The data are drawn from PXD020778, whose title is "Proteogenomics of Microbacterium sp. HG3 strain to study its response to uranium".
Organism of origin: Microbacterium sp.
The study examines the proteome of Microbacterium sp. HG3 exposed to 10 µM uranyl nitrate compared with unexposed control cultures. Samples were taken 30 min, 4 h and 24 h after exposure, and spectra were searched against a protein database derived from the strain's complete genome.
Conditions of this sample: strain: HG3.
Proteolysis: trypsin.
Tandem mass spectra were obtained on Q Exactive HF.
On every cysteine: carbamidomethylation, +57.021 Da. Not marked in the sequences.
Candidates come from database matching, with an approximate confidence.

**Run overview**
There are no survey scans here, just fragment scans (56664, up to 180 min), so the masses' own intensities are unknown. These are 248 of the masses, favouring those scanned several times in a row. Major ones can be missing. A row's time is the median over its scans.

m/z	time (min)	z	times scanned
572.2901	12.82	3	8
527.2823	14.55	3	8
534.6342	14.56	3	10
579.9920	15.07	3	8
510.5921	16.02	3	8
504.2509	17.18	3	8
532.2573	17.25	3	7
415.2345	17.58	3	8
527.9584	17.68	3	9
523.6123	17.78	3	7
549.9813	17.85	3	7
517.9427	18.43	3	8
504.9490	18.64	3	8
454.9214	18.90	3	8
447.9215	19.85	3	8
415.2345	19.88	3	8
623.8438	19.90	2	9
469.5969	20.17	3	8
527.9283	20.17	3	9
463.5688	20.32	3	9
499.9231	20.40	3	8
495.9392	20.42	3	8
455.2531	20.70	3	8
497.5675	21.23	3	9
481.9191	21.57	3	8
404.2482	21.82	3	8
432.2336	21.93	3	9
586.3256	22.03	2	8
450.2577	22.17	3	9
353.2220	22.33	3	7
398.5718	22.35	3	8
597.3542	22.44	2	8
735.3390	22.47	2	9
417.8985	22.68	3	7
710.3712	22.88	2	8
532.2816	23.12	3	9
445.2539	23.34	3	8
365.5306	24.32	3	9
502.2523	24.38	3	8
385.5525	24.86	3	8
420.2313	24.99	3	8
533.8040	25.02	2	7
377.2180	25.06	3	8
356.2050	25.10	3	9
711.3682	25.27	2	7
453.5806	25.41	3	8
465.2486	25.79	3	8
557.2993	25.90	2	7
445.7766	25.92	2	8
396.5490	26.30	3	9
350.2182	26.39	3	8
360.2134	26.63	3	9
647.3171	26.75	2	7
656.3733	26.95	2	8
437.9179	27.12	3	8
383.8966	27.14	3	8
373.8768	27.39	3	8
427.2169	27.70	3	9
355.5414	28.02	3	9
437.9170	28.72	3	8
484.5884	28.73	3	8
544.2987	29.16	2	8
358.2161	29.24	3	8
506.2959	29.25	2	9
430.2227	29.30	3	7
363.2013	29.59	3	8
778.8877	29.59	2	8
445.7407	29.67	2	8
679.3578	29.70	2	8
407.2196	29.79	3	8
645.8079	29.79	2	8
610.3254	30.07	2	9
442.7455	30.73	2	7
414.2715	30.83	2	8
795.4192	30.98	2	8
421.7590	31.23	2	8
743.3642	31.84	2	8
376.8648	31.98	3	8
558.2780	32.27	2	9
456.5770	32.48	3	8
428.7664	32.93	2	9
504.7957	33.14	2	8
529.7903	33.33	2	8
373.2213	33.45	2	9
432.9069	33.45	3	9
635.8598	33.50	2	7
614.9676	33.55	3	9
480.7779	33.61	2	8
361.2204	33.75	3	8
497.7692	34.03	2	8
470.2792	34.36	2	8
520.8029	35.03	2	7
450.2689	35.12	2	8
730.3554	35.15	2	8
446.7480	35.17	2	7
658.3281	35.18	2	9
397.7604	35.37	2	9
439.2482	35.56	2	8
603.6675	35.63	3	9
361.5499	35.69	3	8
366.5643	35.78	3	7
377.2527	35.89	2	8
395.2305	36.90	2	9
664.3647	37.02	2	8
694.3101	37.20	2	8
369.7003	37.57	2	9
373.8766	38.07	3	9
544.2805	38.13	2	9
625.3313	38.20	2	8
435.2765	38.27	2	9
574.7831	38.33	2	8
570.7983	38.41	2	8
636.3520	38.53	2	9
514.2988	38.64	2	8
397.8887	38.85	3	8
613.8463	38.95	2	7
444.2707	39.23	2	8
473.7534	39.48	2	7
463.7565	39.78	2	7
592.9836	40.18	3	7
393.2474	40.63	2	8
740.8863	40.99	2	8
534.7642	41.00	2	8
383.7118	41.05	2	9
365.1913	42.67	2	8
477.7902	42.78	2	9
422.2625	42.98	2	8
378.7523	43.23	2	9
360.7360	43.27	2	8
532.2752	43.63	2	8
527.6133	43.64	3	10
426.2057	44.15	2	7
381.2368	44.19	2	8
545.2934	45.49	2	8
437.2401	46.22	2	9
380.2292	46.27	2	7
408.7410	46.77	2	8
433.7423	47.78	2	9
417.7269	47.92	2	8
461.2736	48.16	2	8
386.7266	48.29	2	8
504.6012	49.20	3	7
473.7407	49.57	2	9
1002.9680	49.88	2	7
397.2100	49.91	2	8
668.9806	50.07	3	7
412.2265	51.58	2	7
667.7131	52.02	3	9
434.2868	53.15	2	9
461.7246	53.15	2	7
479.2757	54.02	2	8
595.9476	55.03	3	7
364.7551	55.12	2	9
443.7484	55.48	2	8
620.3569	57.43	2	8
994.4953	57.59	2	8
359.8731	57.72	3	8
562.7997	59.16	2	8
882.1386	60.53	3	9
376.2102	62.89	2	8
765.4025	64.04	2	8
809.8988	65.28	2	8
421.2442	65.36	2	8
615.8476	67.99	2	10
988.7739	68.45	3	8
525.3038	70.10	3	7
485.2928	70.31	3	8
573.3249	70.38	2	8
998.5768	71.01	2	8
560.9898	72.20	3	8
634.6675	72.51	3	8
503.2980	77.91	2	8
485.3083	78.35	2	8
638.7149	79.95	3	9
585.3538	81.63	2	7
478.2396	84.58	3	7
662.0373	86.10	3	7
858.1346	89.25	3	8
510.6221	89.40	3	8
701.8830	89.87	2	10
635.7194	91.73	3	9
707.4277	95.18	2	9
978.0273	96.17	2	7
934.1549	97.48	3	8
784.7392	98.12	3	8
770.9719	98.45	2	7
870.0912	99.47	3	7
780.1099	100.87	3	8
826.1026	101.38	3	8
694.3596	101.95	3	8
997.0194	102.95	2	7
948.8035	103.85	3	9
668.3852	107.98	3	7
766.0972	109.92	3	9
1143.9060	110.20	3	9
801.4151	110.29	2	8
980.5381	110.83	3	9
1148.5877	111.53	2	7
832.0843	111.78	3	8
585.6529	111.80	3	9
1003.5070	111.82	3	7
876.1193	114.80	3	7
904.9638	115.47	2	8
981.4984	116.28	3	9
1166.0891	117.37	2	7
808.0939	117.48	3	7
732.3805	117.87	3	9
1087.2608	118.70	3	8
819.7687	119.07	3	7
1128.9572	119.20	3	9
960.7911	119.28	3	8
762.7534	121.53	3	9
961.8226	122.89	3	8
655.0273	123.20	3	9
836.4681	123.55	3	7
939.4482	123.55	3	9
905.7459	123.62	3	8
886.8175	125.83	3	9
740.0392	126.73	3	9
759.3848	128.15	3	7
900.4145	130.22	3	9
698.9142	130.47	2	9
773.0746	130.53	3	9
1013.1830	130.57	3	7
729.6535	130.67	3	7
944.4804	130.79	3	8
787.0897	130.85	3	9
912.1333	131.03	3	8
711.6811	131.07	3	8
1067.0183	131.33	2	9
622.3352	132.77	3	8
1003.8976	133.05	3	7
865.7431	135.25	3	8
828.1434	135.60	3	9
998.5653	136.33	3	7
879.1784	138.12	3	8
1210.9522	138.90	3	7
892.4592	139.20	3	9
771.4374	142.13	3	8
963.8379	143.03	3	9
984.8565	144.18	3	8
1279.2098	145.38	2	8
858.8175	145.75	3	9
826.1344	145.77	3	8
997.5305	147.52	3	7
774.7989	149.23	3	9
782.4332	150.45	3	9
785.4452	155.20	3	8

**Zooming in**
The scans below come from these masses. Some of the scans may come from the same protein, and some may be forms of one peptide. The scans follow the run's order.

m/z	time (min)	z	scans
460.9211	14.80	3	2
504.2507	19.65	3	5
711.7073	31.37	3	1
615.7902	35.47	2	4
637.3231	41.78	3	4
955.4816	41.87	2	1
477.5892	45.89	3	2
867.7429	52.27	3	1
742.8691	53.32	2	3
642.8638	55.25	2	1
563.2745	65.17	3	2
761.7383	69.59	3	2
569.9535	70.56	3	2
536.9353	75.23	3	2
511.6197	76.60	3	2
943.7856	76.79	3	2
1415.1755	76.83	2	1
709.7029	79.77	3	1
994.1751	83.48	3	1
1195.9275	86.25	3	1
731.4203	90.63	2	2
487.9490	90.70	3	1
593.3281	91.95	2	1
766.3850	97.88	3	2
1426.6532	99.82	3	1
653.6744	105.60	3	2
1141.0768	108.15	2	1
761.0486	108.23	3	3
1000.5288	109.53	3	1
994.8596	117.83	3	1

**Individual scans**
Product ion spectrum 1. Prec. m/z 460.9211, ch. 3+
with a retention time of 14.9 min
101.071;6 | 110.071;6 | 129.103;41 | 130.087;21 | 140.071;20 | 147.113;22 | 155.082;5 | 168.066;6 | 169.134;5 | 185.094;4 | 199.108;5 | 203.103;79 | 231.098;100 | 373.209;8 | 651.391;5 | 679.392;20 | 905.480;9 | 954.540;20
Fragment assignments: b2 231.098 | a2 203.103 | y1-H2O 129.103 | y1 147.113 | y1-NH3 130.087 | y9 954.540 | y3 373.209 | int PG 155.082
Match: TEVPGGTRPLPEK
Est. probability: 90%
Competing matches: n/a

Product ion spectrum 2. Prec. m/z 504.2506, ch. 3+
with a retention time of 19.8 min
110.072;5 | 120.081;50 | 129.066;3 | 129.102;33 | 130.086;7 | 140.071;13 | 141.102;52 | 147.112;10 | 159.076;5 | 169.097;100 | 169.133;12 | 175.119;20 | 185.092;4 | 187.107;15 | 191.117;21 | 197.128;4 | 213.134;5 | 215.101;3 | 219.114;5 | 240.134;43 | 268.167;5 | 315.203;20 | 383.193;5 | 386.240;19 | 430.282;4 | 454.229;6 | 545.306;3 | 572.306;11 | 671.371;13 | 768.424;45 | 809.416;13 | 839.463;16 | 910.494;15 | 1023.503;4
Fragment assignments: no assignments
Match: unassigned

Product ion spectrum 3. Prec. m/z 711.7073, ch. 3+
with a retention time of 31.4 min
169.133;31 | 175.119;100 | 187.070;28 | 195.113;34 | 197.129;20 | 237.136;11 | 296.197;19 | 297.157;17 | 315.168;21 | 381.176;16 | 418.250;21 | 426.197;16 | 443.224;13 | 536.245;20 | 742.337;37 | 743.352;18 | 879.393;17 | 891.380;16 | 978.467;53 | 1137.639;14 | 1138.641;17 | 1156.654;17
Fragment assignments: y1 175.119 | b9 978.467 | b7 742.337 | int VP-CO 169.133 | int GE 187.070 | b3 315.168 | y3 418.250 | int VP 197.129 | int PSDHV 536.245 | int VPV 296.197 | y10-NH3 1138.641 | b8 879.393 | b3-H2O 297.157 | b4-NH3 426.197 | y10-H2O 1137.639 | b4 443.224 | int HV 237.136
Match: KGEQPSDHVPVVVDLDSRR
Est. probability: 90%
Competing matches: n/a

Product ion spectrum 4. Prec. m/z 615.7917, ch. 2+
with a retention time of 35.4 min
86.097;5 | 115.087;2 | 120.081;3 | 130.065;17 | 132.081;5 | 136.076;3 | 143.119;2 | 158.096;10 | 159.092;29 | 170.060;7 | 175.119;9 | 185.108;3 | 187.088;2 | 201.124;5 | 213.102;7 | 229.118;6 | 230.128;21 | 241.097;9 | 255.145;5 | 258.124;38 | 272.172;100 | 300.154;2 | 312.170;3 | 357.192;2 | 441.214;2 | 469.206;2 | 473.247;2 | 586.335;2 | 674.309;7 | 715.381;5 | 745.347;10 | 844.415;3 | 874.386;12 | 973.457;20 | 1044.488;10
Fragment assignments: y2 272.172 | b2 258.124 | imm(W) 159.092 | a2 230.128 | y8 973.457 | y9 1044.488 | y1 175.119 | imm(L/I) 86.097 | y2-NH3 255.145 | int LS 201.124 | y6 715.381 | y7 844.415 | y4 473.247 | y5 586.335
Match: WAEEELSNPR
Est. probability: 99%
Competing matches: n/a
Protein: DUF4129 domain-containing protein (PWF71_10590, A0AAJ5SH95, Microbacterium maritypicum)
Probable co-eluting peptide: WAVEAAESDPR, charge 2, m/z 615.79; its peaks: b3 357.192 | y6 674.309 | y7 745.347 | y8 874.386

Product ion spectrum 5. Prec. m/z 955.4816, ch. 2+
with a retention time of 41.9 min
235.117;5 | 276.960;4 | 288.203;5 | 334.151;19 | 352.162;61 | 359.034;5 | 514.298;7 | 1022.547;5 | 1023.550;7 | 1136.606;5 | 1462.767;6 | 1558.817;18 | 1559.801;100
Fragment assignments: b3 352.162 | b3-H2O 334.151 | y4 514.298 | int HP 235.117 | y2 288.203 | y9 1022.547
Match: DVHPYYIATQAHPELR
Est. probability: 90%
Competing matches: n/a
Protein: CTP synthase (pyrG, A0AAD3X5P0, Microbacterium maritypicum)

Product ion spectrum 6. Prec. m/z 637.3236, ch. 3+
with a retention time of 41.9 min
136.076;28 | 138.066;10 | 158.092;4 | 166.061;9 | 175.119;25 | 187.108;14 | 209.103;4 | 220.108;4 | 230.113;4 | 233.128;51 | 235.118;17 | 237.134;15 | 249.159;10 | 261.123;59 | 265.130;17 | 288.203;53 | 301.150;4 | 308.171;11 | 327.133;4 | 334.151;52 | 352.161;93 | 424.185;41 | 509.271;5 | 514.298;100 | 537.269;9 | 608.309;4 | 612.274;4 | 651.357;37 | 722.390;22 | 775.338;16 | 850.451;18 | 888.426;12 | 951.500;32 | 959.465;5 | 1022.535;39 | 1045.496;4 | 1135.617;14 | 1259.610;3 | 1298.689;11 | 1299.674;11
Same neutral mass as scan 5, in a different charge state and at about the same time. The peaks in common include that scan's b3, y2, y4 and y9.
Fragment assignments: y4 514.298 | b3 352.161 | int PY 261.123 | y2 288.203 | b3-H2O 334.151 | int PY-CO 233.128 | int PYY 424.185 | y9 1022.535 | y5 651.357 | y8 951.500 | imm(Y) 136.076 | y1 175.119 | y6 722.390 | y7 850.451 | int HP 235.118 | b6 775.338 | int VH 237.134 | a2 187.108 | y10 1135.617 | b7 888.426 | y11 1298.689 | int PYYI 537.269 | b8 959.465 | int TQ 230.113 | int YY 327.133 | int AH 209.103 | b5 612.274 | y1-NH3 158.092 | int ATQ 301.150 | int PYYIA 608.309 | b11 1259.610
Match: DVHPYYIATQAHPELR
Est. probability: 99%
Competing matches: n/a
Protein: CTP synthase (pyrG, A0AAD3X5P0, Microbacterium maritypicum)

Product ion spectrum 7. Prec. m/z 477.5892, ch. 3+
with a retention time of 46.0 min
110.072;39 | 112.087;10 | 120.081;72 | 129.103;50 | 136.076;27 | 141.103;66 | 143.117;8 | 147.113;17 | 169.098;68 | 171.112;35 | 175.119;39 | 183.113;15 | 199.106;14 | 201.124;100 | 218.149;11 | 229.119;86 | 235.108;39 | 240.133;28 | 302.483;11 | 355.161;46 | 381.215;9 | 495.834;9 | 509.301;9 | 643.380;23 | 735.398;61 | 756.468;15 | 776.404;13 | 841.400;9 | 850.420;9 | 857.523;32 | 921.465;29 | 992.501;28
Fragment assignments: a2 201.124 | b2 229.119 | y6 735.398 | y1-H2O 129.103 | int PAAD 355.161 | y8 921.465 | int PAA 240.133 | y9 992.501 | imm(Y) 136.076 | y1 147.113 | y2 218.149 | y7 850.420 | y3 381.215 | y4 509.301
Match: IDLPAADPEKYAK
Est. probability: 99%
Competing matches: n/a
Protein: Elongation factor 4 (lepA, A0AAJ5VDQ4, Microbacterium maritypicum)

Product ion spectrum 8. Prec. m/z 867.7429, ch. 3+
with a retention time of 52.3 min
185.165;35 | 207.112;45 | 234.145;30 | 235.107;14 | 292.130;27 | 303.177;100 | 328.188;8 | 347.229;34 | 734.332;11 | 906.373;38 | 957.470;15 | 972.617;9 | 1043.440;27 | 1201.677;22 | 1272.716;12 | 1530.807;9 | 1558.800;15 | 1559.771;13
Fragment assignments: y2 303.177 | y8 906.373 | a2 185.165 | y9 1043.440 | b15 1558.800 | y6 734.332 | a15 1530.807 | b3 328.188
Match: LVDELSDRGFNVGGVHGDMGQDQR
Est. probability: 60%
Competing matches: other, probability 40%

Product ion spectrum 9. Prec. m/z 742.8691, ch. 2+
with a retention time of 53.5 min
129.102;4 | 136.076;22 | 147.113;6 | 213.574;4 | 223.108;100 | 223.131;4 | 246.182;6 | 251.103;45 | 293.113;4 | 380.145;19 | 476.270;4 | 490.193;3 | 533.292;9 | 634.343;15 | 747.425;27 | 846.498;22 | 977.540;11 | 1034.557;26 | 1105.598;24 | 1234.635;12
Fragment assignments: a2 223.108 | b2 251.103 | y7 747.425 | y10 1034.557 | y11 1105.598 | imm(Y) 136.076 | y8 846.498 | b3 380.145 | y6 634.343 | y12 1234.635 | y9 977.540 | y5 533.292 | y1 147.113 | y2 246.182 | y1-H2O 129.102 | int YE 293.113 | y4 476.270 | b5-H2O 490.193
Match: SYEAGMVLTGTEVK
Est. probability: 99%
Competing matches: n/a
Protein: SsrA-binding protein SmpB (smpB, A0ACD4B9S3, Microbacterium maritypicum)

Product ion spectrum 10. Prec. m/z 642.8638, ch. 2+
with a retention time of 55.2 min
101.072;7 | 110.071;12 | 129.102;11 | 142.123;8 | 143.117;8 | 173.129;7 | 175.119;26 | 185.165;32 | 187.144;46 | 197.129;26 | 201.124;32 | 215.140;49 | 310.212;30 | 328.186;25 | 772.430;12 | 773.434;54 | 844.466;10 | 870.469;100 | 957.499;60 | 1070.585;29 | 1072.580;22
Fragment assignments: y8 870.469 | y9 957.499 | b2 215.140 | a2 187.144 | int LS 201.124 | b3-H2O 310.212 | y10 1070.585 | y1 175.119 | b2-H2O 197.129 | int LS-CO 173.129
Match: LTLSPEGPTLTR
Est. probability: 90%
Competing matches: n/a
Protein: Cupin domain-containing protein (NMQ05_16010, A0ACD4B4Y7, Microbacterium maritypicum)

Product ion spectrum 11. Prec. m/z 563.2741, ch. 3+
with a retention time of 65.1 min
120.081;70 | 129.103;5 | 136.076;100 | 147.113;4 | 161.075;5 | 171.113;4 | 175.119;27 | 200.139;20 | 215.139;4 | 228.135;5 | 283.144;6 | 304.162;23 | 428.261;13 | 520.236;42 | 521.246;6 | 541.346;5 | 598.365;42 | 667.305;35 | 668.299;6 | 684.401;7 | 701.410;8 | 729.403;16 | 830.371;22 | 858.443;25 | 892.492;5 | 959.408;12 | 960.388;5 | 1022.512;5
Fragment assignments: imm(Y) 136.076 | imm(F) 120.081 | y4 520.236 | b6 598.365 | y5 667.305 | y1 175.119 | b8 858.443 | y2 304.162 | y6 830.371 | b7 729.403 | b4 428.261 | y7 959.408 | a7 701.410 | b5 541.346 | int TL 215.139 | int LG 171.113
Match: RGTLLGMEYFSEER
Est. probability: 99%
Competing matches: n/a
Protein: Elongation factor 4 (lepA, A0AAJ5VDQ4, Microbacterium maritypicum)

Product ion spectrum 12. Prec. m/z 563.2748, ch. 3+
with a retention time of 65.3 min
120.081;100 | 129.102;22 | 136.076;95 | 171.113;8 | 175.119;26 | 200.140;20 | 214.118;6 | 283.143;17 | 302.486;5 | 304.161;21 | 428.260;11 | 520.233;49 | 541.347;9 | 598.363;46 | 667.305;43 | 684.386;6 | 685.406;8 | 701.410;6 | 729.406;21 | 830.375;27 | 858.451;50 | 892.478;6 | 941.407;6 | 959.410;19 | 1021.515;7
The same precursor as scan 11 and at about the same time. Recurring here: that scan's b7, b8, y1, y2, y4, y5, y6 and y7.
Fragment assignments: imm(F) 120.081 | imm(Y) 136.076 | b8 858.451 | y4 520.233 | b6 598.363 | y5 667.305 | y6 830.375 | y1 175.119 | b7 729.406 | y2 304.161 | y7 959.410 | b4 428.260 | b5 541.347 | int LG 171.113 | b9 1021.515 | a7 701.410 | y7-H2O 941.407
Match: RGTLLGMEYFSEER
Est. probability: 99%
Competing matches: n/a
Protein: Elongation factor 4 (lepA, A0AAJ5VDQ4, Microbacterium maritypicum)

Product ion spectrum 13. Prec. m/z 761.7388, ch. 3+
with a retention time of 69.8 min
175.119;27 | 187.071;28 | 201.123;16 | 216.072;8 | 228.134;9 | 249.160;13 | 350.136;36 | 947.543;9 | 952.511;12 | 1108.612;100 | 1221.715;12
Fragment assignments: y9 1108.612 | b3 350.136 | b2 187.071 | y1 175.119 | int TV 201.123 | int VQ 228.134
Match: GEYLGDTVQVIPHITDEIKR
Est. probability: 90%
Competing matches: n/a
Protein: CTP synthase (pyrG, A0AAD3X5P0, Microbacterium maritypicum)

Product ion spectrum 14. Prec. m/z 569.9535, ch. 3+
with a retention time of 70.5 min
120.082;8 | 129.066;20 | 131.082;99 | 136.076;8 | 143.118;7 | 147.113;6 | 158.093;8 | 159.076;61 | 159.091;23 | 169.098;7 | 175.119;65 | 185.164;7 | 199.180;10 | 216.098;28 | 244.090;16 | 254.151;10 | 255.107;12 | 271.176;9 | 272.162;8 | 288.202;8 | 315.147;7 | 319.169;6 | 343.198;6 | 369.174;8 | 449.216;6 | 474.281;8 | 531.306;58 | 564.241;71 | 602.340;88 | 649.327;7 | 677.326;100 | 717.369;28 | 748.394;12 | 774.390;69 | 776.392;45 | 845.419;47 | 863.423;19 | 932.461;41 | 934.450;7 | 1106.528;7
Fragment assignments: b5 677.326 | int SA-CO 131.082 | y5 602.340 | b4 564.241 | y7 774.390 | y1 175.119 | int SA 159.076 | y4 531.306 | y8 845.419 | b6 776.392 | y9 932.461 | y6 717.369 | int SAG 216.098 | imm(W) 159.091 | int AG 129.066 | b7 863.423 | int AGD 244.090 | a6 748.394 | b2-NH3 255.107 | y2-NH3 271.176 | y3 474.281 | y1-NH3 158.093 | y2 288.202 | imm(Y) 136.076 | a5 649.327 | int AGW 315.147 | b8 934.450 | b10 1106.528 | int RYE 449.216
Match: DRYELVSAGDAGWLR
Est. probability: 99%
Competing matches: n/a
Protein: ATP-binding cassette domain-containing protein (NMQ05_16615, A0ACD4BAR0, Microbacterium maritypicum)

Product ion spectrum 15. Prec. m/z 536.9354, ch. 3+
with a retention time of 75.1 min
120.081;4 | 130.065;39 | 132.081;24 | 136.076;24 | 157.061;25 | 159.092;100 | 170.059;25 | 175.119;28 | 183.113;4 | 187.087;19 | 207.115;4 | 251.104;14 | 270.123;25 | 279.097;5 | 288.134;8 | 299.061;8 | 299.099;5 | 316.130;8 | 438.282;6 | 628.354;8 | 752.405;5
Fragment assignments: imm(W) 159.092 | y1 175.119 | imm(Y) 136.076 | y5-NH3 628.354 | a2 288.134 | b2 316.130
Match: EWWEAYVTVNRR
Est. probability: 60%
Competing matches: other, probability 40%

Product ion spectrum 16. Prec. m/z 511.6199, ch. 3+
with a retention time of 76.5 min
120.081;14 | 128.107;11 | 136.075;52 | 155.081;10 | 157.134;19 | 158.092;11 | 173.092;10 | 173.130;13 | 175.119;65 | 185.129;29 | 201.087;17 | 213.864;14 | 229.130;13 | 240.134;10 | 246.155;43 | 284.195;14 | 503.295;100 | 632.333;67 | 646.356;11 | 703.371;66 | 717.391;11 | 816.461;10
Fragment assignments: y5 503.295 | y6 632.333 | y7 703.371 | y1 175.119 | imm(Y) 136.075 | y2 246.155 | int AL 185.129 | int AL-CO 157.134 | int AE 201.087 | b3 284.195 | y2-NH3 229.130 | b7 717.391 | y1-NH3 158.092 | b6 646.356 | y8 816.461 | int AE-CO 173.092
Match: LGLYQAALAEGSLAR
Est. probability: 50%
Competing matches: LGLYQAALAEGSIAR, probability 50%
Protein: CTP synthase (pyrG, A0AAD3X5P0, Microbacterium maritypicum)

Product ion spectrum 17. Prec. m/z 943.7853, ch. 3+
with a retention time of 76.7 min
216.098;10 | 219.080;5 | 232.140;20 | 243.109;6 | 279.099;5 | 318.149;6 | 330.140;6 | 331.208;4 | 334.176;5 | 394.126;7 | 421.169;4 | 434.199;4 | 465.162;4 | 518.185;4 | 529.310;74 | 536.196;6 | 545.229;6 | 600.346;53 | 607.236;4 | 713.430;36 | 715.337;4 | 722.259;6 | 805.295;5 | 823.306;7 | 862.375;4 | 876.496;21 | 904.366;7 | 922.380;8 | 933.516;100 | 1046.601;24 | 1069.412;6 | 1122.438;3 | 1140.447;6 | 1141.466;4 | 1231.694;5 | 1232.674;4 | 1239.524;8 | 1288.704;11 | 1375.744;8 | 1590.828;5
Fragment assignments: y9 933.516 | y5 529.310 | y6 600.346 | y7 713.430 | y10 1046.601 | y8 876.496 | y2 232.140 | y13 1288.704 | int NT 216.098 | b9 922.380 | y14 1375.744 | b12 1239.524 | b8 823.306 | b9-H2O 904.366 | int YDD 394.126 | int GGQ 243.109 | b7 722.259 | b10 1069.412 | int SGGQ 330.140 | int VM[Oxidation]A 318.149 | b11 1140.447 | b5 536.196 | int YD 279.099 | y16 1590.828 | int IGY 334.176 | int M[Oxidation]A 219.080 | b8-H2O 805.295 | y12 1231.694 | b4 421.169 | b5-H2O 518.185 | b6 607.236 | int AYDD 465.162 | y3 331.208 | b11-H2O 1122.438
Match: AAYDDADTVM[Oxidation]AVNTSGGQIGYLAPTVGR
Est. probability: 99%
Competing matches: n/a

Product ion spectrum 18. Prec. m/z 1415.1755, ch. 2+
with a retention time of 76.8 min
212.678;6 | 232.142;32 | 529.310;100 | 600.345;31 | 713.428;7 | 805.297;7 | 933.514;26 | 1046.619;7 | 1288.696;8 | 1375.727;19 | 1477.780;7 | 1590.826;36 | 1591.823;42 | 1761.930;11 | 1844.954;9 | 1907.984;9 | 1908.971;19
Same neutral mass as scan 17, in a different charge state and at about the same time. Shared peaks include scan 17's y5, y6, y7, y9, y10, y13, y14 and y16.
Fragment assignments: y5 529.310 | y16 13C 1591.823 | y16 1590.826 | y2 232.142 | y6 600.345 | y9 933.514 | y14 1375.727 | y19 1907.984 | y13 1288.696 | y7 713.428 | y10 1046.619 | b8-H2O 805.297
Match: AAYDDADTVM[Oxidation]AVNTSGGQIGYLAPTVGR
Est. probability: 90%
Competing matches: n/a

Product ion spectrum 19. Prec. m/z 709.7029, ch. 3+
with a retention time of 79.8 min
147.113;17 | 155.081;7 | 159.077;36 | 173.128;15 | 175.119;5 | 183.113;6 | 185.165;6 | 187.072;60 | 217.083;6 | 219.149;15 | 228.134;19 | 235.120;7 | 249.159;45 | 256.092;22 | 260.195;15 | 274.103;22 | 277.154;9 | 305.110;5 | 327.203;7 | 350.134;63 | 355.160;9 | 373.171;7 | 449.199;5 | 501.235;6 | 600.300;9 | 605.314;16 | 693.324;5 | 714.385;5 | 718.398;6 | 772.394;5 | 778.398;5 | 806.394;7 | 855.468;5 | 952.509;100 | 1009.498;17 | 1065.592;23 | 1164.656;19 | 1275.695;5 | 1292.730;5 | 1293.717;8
Compared with scan 13, this peptide measures about 156.11 Da lighter. Shared peaks include that scan's b2 and b3. Moved by the same mass: that scan's y9 to 952.509 (y8 here).
Fragment assignments: y8 952.509 | b3 350.134 | b2 187.072 | int YL-CO 249.159 | a2 159.077 | y9 1065.592 | int GDT 274.103 | int GDT-H2O 256.092 | y10 1164.656 | int VQ 228.134 | y1 147.113 | y5 605.314 | y2 260.195 | int YL 277.154 | int VQV 327.203 | int GDTV 373.171 | int PH 235.120 | int DT 217.083 | y6 718.398 | y11 1292.730 | y11-NH3 1275.695 | int PHITDE 693.324
Match: GEYLGDTVQVIPHITDEIK
Est. probability: 99%
Competing matches: n/a
Protein: CTP synthase (pyrG, A0AAD3X5P0, Microbacterium maritypicum)

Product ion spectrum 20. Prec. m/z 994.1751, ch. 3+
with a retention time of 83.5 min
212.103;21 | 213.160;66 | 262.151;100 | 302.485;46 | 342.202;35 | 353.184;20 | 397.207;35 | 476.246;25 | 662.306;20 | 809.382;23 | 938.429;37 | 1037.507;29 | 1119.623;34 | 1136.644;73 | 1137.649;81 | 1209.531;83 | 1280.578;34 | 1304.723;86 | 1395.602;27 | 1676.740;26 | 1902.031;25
Fragment assignments: y2 262.151 | b13 1304.723 | y11 1209.531 | b11 13C 1137.649 | b11 1136.644 | y8 938.429 | int PLAD 397.207 | b11-NH3 1119.623 | y12 1280.578 | y9 1037.507 | y13 1395.602 | y4 476.246 | y7 809.382 | b2-H2O 212.103 | y6 662.306
Match: QTVSSIRPPAVPAPLADAGDVEFADVDSR
Est. probability: 90%
Competing matches: n/a

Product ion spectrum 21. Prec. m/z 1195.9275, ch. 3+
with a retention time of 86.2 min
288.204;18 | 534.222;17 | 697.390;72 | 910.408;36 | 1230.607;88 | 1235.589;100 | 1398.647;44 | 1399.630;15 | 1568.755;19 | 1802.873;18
Fragment assignments: y11 1235.589 | b12 1230.607 | b7 697.390 | y12 1398.647 | y14 1568.755 | y16 1802.873 | y2 288.204 | int PGYTD 534.222
Match: KPASEALPGYTDPKPMVFSGLYPIDGSDYAELR picked at isotope +1
Est. probability: 25%
Competing matches: KPASEALPGYTDPKPMVFSGIYPIDGSDYAELR picked at isotope +1, probability 25%; KPATDALPGYTDPKPMVFSGIYPIDGSDYAELR picked at isotope +1, probability 15%; other, probability 35%
Protein: Elongation factor 4 (lepA, A0AAJ5VDQ4, Microbacterium maritypicum), if the peptide is right

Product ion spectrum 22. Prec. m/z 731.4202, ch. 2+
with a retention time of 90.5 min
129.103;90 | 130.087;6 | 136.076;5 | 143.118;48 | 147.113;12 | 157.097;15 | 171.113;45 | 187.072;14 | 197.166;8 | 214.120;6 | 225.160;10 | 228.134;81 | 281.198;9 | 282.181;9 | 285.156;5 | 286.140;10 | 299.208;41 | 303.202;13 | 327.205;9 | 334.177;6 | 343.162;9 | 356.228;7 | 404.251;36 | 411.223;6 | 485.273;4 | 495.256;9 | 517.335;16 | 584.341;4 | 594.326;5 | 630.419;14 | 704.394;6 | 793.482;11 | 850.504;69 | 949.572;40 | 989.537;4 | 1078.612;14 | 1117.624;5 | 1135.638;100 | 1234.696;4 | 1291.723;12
Fragment assignments: y11 1135.638 | y1-H2O 129.103 | b3 228.134 | y8 850.504 | a2 143.118 | b2 171.113 | a4 299.208 | y9 949.572 | y4 404.251 | y5 517.335 | int GV 157.097 | y10 1078.612 | y6 630.419 | int GE 187.072 | y3 303.202 | y13 1291.723 | y1 147.113 | y7 793.482 | int VGE 286.140 | int GVGE 343.162 | b4 327.205 | b6-H2O 495.256 | int GVG 214.120 | y1-NH3 130.087 | int GYL 334.177 | y11-H2O 1117.624 | b7-H2O 594.326 | imm(Y) 136.076 | y12 1234.696
Match: GLGVGEVGYLITGVK
Est. probability: 99%
Competing matches: n/a
Protein: Elongation factor 4 (lepA, A0AAJ5VDQ4, Microbacterium maritypicum)

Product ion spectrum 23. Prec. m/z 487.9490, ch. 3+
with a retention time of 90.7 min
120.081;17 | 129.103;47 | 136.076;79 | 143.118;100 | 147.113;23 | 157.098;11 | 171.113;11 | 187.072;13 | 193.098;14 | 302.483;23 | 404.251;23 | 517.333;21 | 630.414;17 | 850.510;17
Same neutral mass as scan 22, in a different charge state and at about the same time. Shared peaks include that scan's b2, y1, y4, y5, y6 and y8.
Fragment assignments: a2 143.118 | imm(Y) 136.076 | y1-H2O 129.103 | y4 404.251 | y1 147.113 | y5 517.333 | y8 850.510 | y6 630.414 | int GE 187.072 | int GV 157.098 | b2 171.113
Match: GLGVGEVGYLITGVK
Est. probability: 90%
Competing matches: n/a
Protein: Elongation factor 4 (lepA, A0AAJ5VDQ4, Microbacterium maritypicum)

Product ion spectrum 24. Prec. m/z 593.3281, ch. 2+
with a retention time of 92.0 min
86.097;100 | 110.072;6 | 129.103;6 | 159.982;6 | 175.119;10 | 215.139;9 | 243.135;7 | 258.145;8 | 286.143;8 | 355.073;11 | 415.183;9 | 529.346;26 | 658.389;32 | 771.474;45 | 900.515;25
Fragment assignments: imm(L/I) 86.097 | y7 771.474 | y6 658.389 | y5 529.346 | y8 900.515 | y1 175.119 | b4 415.183 | int LE-CO 215.139 | a3 258.145 | b3 286.143 | int LE 243.135
Match: DGLELEAGLLR
Est. probability: 99%
Competing matches: n/a

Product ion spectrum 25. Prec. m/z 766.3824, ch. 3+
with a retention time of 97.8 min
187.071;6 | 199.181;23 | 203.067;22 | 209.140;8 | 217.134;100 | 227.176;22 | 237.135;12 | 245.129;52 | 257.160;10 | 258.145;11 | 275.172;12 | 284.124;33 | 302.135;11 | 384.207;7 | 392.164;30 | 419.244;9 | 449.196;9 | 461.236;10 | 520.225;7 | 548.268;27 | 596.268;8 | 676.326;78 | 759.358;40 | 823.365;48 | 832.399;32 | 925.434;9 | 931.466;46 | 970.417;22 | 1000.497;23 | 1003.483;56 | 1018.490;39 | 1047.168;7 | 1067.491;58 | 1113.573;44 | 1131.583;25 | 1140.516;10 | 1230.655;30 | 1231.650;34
Fragment assignments: int PF-CO 217.134 | y7 676.326 | y10 1067.491 | y10-CH4SO 1003.483 | int PF 245.129 | y8 823.365 | b8 931.466 | b10-H2O 1113.573 | b9 1018.490 | b11 13C 1231.650 | b3-H2O 284.124 | b7 832.399 | int PFM[Oxidation] 392.164 | b11 1230.655 | y5 548.268 | b10 1131.583 | b9-H2O 1000.497 | b2 203.067 | int VH 237.135 | y2 275.172 | y2-NH3 258.145 | b3 302.135 | y2-H2O 257.160 | y4 461.236 | int VH-CO 209.140 | b5 596.268 | int PFM[Oxidation]GA 520.225 | int GE 187.071
Match: DSVFFVHVSLVPFM[Oxidation]GASGEQK
Est. probability: 99%
Competing matches: n/a
Protein: CTP synthase (pyrG, A0AAD3X5P0, Microbacterium maritypicum)

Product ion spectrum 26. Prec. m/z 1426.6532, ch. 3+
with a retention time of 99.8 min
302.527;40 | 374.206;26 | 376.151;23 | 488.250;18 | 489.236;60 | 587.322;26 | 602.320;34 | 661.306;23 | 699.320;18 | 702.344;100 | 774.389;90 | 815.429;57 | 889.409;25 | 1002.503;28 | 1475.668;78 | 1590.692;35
Fragment assignments: int PYLNVD 702.344 | y6 774.389 | y13 1475.668 | b4 489.236 | b7 815.429 | y14 1590.692 | b5 602.320 | y8 1002.503 | int PYLNV 587.322 | int PYL 374.206 | y7 889.409 | int DPY 376.151 | y5 661.306 | int PYLN 488.250
Match: LDPYLNVDPGTMNPFQHGEVFVTDDGAETDLDIGHYER picked at isotope +1
Est. probability: 50%
Competing matches: LDPYLNVDPGTMN[Deamidated]PFQHGEVFVTDDGAETDLDIGHYER, probability 5%; other, probability 45%
Protein: CTP synthase (pyrG, A0AAD3X5P0, Microbacterium maritypicum), if the peptide is right

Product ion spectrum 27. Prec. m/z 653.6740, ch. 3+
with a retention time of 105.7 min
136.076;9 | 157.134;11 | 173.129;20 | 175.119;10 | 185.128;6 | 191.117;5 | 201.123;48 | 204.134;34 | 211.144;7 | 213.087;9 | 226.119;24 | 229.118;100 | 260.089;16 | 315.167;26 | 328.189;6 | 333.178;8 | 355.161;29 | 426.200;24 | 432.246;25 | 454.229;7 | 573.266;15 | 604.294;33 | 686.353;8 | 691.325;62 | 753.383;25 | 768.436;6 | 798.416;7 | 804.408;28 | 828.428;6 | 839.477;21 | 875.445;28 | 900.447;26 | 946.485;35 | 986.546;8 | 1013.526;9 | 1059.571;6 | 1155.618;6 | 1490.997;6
Fragment assignments: b2 229.118 | y7 691.325 | a2 201.123 | y10 946.485 | y2 204.134 | y6 604.294 | int PQE 355.161 | y9 875.445 | y8 804.408 | b8 900.447 | y3-H2O 315.167 | b7 753.383 | y4 432.246 | int PQEA 426.200 | int PQ 226.119 | int SGD 260.089 | int PQEAF 573.266 | int IA-CO 157.134 | b9 1013.526 | y3 333.178 | int PQEAFI 686.353 | int EVPQ 454.229 | b3 328.189 | y11 1059.571 | b11 1155.618 | int IA 185.128
Match: VEVPQEAFIAALSGDVEGK
Est. probability: 99%
Competing matches: n/a
Protein: Elongation factor 4 (lepA, A0AAJ5VDQ4, Microbacterium maritypicum)

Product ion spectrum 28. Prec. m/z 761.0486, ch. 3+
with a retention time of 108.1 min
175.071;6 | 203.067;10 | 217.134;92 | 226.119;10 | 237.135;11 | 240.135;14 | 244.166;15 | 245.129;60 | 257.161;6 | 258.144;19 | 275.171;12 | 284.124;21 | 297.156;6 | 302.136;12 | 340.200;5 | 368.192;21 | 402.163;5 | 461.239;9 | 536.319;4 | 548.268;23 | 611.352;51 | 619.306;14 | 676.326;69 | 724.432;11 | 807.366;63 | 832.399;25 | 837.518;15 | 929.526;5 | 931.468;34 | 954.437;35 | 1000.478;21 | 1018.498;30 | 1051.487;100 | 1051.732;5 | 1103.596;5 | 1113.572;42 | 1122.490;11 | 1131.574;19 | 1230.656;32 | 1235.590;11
Against scan 25, the neutral mass is about 16.00 Da lighter. Shared peaks include scan 25's b8, b9, b10, b11, y2, y4, y5 and y7. Moved by the same mass: that scan's y8 to 807.366, y10 to 1051.487.
Fragment assignments: y10 1051.487 | int PF-CO 217.134 | y7 676.326 | y8 807.366 | int PF 245.129 | b10-H2O 1113.572 | y9 954.437 | b8 931.468 | b11 1230.656 | b9 1018.498 | b7 832.399 | y5 548.268 | b3-H2O 284.124 | b10 1131.574 | y2-NH3 258.144 | y6 619.306 | y2 275.171 | b3 302.136 | int VH 237.135 | b2 203.067 | y4 461.239 | y2-H2O 257.161 | a2 175.071 | a10 1103.596 | int SGEQ 402.163
Match: DSVFFVHVSLVPFMGASGEQK
Est. probability: 99%
Competing matches: n/a
Protein: CTP synthase (pyrG, A0AAD3X5P0, Microbacterium maritypicum)

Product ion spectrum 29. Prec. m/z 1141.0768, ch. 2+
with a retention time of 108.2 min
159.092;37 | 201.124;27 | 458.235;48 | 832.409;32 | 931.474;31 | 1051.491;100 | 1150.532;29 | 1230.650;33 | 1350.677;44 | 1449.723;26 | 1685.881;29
The same neutral mass as scan 28, in a different charge state and at about the same time. Shared peaks include that scan's b7, b8, b11 and y10.
Fragment assignments: y10 1051.491 | y13 1350.677 | b11 1230.650 | b7 832.409 | b8 931.474 | y16 1685.881 | int SL 201.124 | y14 1449.723
Match: DSVFFVHVSLVPFMGASGEQK
Est. probability: 60%
Competing matches: other, probability 40%
Protein: CTP synthase (pyrG, A0AAD3X5P0, Microbacterium maritypicum), if the peptide is right

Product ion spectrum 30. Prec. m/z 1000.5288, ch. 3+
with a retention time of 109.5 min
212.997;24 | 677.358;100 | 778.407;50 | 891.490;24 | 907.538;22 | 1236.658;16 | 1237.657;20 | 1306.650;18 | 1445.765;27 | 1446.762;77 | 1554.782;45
Fragment assignments: y5 677.358 | y12 13C 1446.762 | y6 778.407 | y12 1445.765 | y7 891.490 | b9 907.538 | b12 13C 1237.657 | b12 1236.658
Match: AARPVVEAIAEELGM[Oxidation]PTENLLTPEYLR picked at isotope +1
Est. probability: 60%
Competing matches: other, probability 40%

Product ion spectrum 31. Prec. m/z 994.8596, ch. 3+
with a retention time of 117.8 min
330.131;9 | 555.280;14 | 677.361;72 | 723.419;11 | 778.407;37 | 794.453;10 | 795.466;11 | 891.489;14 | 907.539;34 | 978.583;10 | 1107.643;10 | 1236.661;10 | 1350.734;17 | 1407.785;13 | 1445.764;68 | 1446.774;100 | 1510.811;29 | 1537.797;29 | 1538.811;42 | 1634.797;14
Fragment assignments: y12 13C 1446.774 | y5 677.361 | y12 1445.764 | b15 13C 1538.811 | y6 778.407 | b9 907.539 | b15 1537.797 | int PTENL 555.280 | y7 891.489 | b7 723.419 | b8 794.453 | b10 978.583 | b12 1236.661 | int AEE 330.131
Match: AARPVVEAIAEELGMPTENLLTPEYLR
Est. probability: 90%
Competing matches: n/a

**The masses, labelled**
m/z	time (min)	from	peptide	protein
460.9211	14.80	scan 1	TEVPGGTRPLPEK	-
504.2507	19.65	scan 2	unknown	-
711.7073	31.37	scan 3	KGEQPSDHVPVVVDLDSRR	-
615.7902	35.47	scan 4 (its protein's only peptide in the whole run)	WAEEELSNPR	DUF4129 domain-containing protein (A0AAJ5SH95) (rests on one peptide)
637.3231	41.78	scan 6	DVHPYYIATQAHPELR	pyrG
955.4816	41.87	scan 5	DVHPYYIATQAHPELR	pyrG
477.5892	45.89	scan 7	IDLPAADPEKYAK	lepA
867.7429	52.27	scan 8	LVDELSDRGFNVGGVHGDMGQDQR (uncertain)	-
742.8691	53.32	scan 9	SYEAGMVLTGTEVK	smpB
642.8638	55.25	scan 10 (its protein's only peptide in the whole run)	LTLSPEGPTLTR	Cupin domain-containing protein (A0ACD4B4Y7) (rests on one peptide)
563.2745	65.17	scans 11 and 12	RGTLLGMEYFSEER	lepA
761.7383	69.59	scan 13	GEYLGDTVQVIPHITDEIKR	pyrG
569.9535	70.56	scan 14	DRYELVSAGDAGWLR	ATP-binding cassette domain-containing protein (A0ACD4BAR0)
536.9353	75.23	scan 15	EWWEAYVTVNRR (uncertain)	-
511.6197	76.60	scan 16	LGLYQAALAEGSLAR (I or L uncertain)	pyrG
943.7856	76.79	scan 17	AAYDDADTVM[Oxidation]AVNTSGGQIGYLAPTVGR	-
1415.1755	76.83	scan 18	AAYDDADTVM[Oxidation]AVNTSGGQIGYLAPTVGR	-
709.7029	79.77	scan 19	GEYLGDTVQVIPHITDEIK	pyrG
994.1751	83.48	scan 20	QTVSSIRPPAVPAPLADAGDVEFADVDSR	-
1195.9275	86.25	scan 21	KPASEALPGYTDPKPMVFSGLYPIDGSDYAELR picked at isotope +1 (only a guess)	lepA, if the peptide is right
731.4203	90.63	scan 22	GLGVGEVGYLITGVK	lepA
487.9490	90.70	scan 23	GLGVGEVGYLITGVK	lepA
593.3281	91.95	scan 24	DGLELEAGLLR	-
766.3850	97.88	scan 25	DSVFFVHVSLVPFM[Oxidation]GASGEQK	pyrG
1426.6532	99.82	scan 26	LDPYLNVDPGTMNPFQHGEVFVTDDGAETDLDIGHYER picked at isotope +1 (uncertain)	pyrG, if the peptide is right
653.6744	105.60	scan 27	VEVPQEAFIAALSGDVEGK	lepA
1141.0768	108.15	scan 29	DSVFFVHVSLVPFMGASGEQK (uncertain)	pyrG, if the peptide is right
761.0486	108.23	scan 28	DSVFFVHVSLVPFMGASGEQK	pyrG
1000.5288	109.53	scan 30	AARPVVEAIAEELGM[Oxidation]PTENLLTPEYLR picked at isotope +1 (uncertain)	-
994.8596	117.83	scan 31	AARPVVEAIAEELGMPTENLLTPEYLR	-

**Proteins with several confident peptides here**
- Scans 5, 6, 13, 16, 19, 25 and 28: 5 peptides of CTP synthase (pyrG, A0AAD3X5P0, Microbacterium maritypicum). These scans cover residues 116-135, 180-200, 451-465 and 516-531 of its 564 residues. Scans 26 and 29 may belong here too.
- Scans 7, 11, 12, 22, 23 and 27: 4 peptides of Elongation factor 4 (lepA, A0AAJ5VDQ4, Microbacterium maritypicum). These scans cover residues 147-159, 263-277, 440-453 and 596-614 of its 617 residues. Scan 21 may belong here too.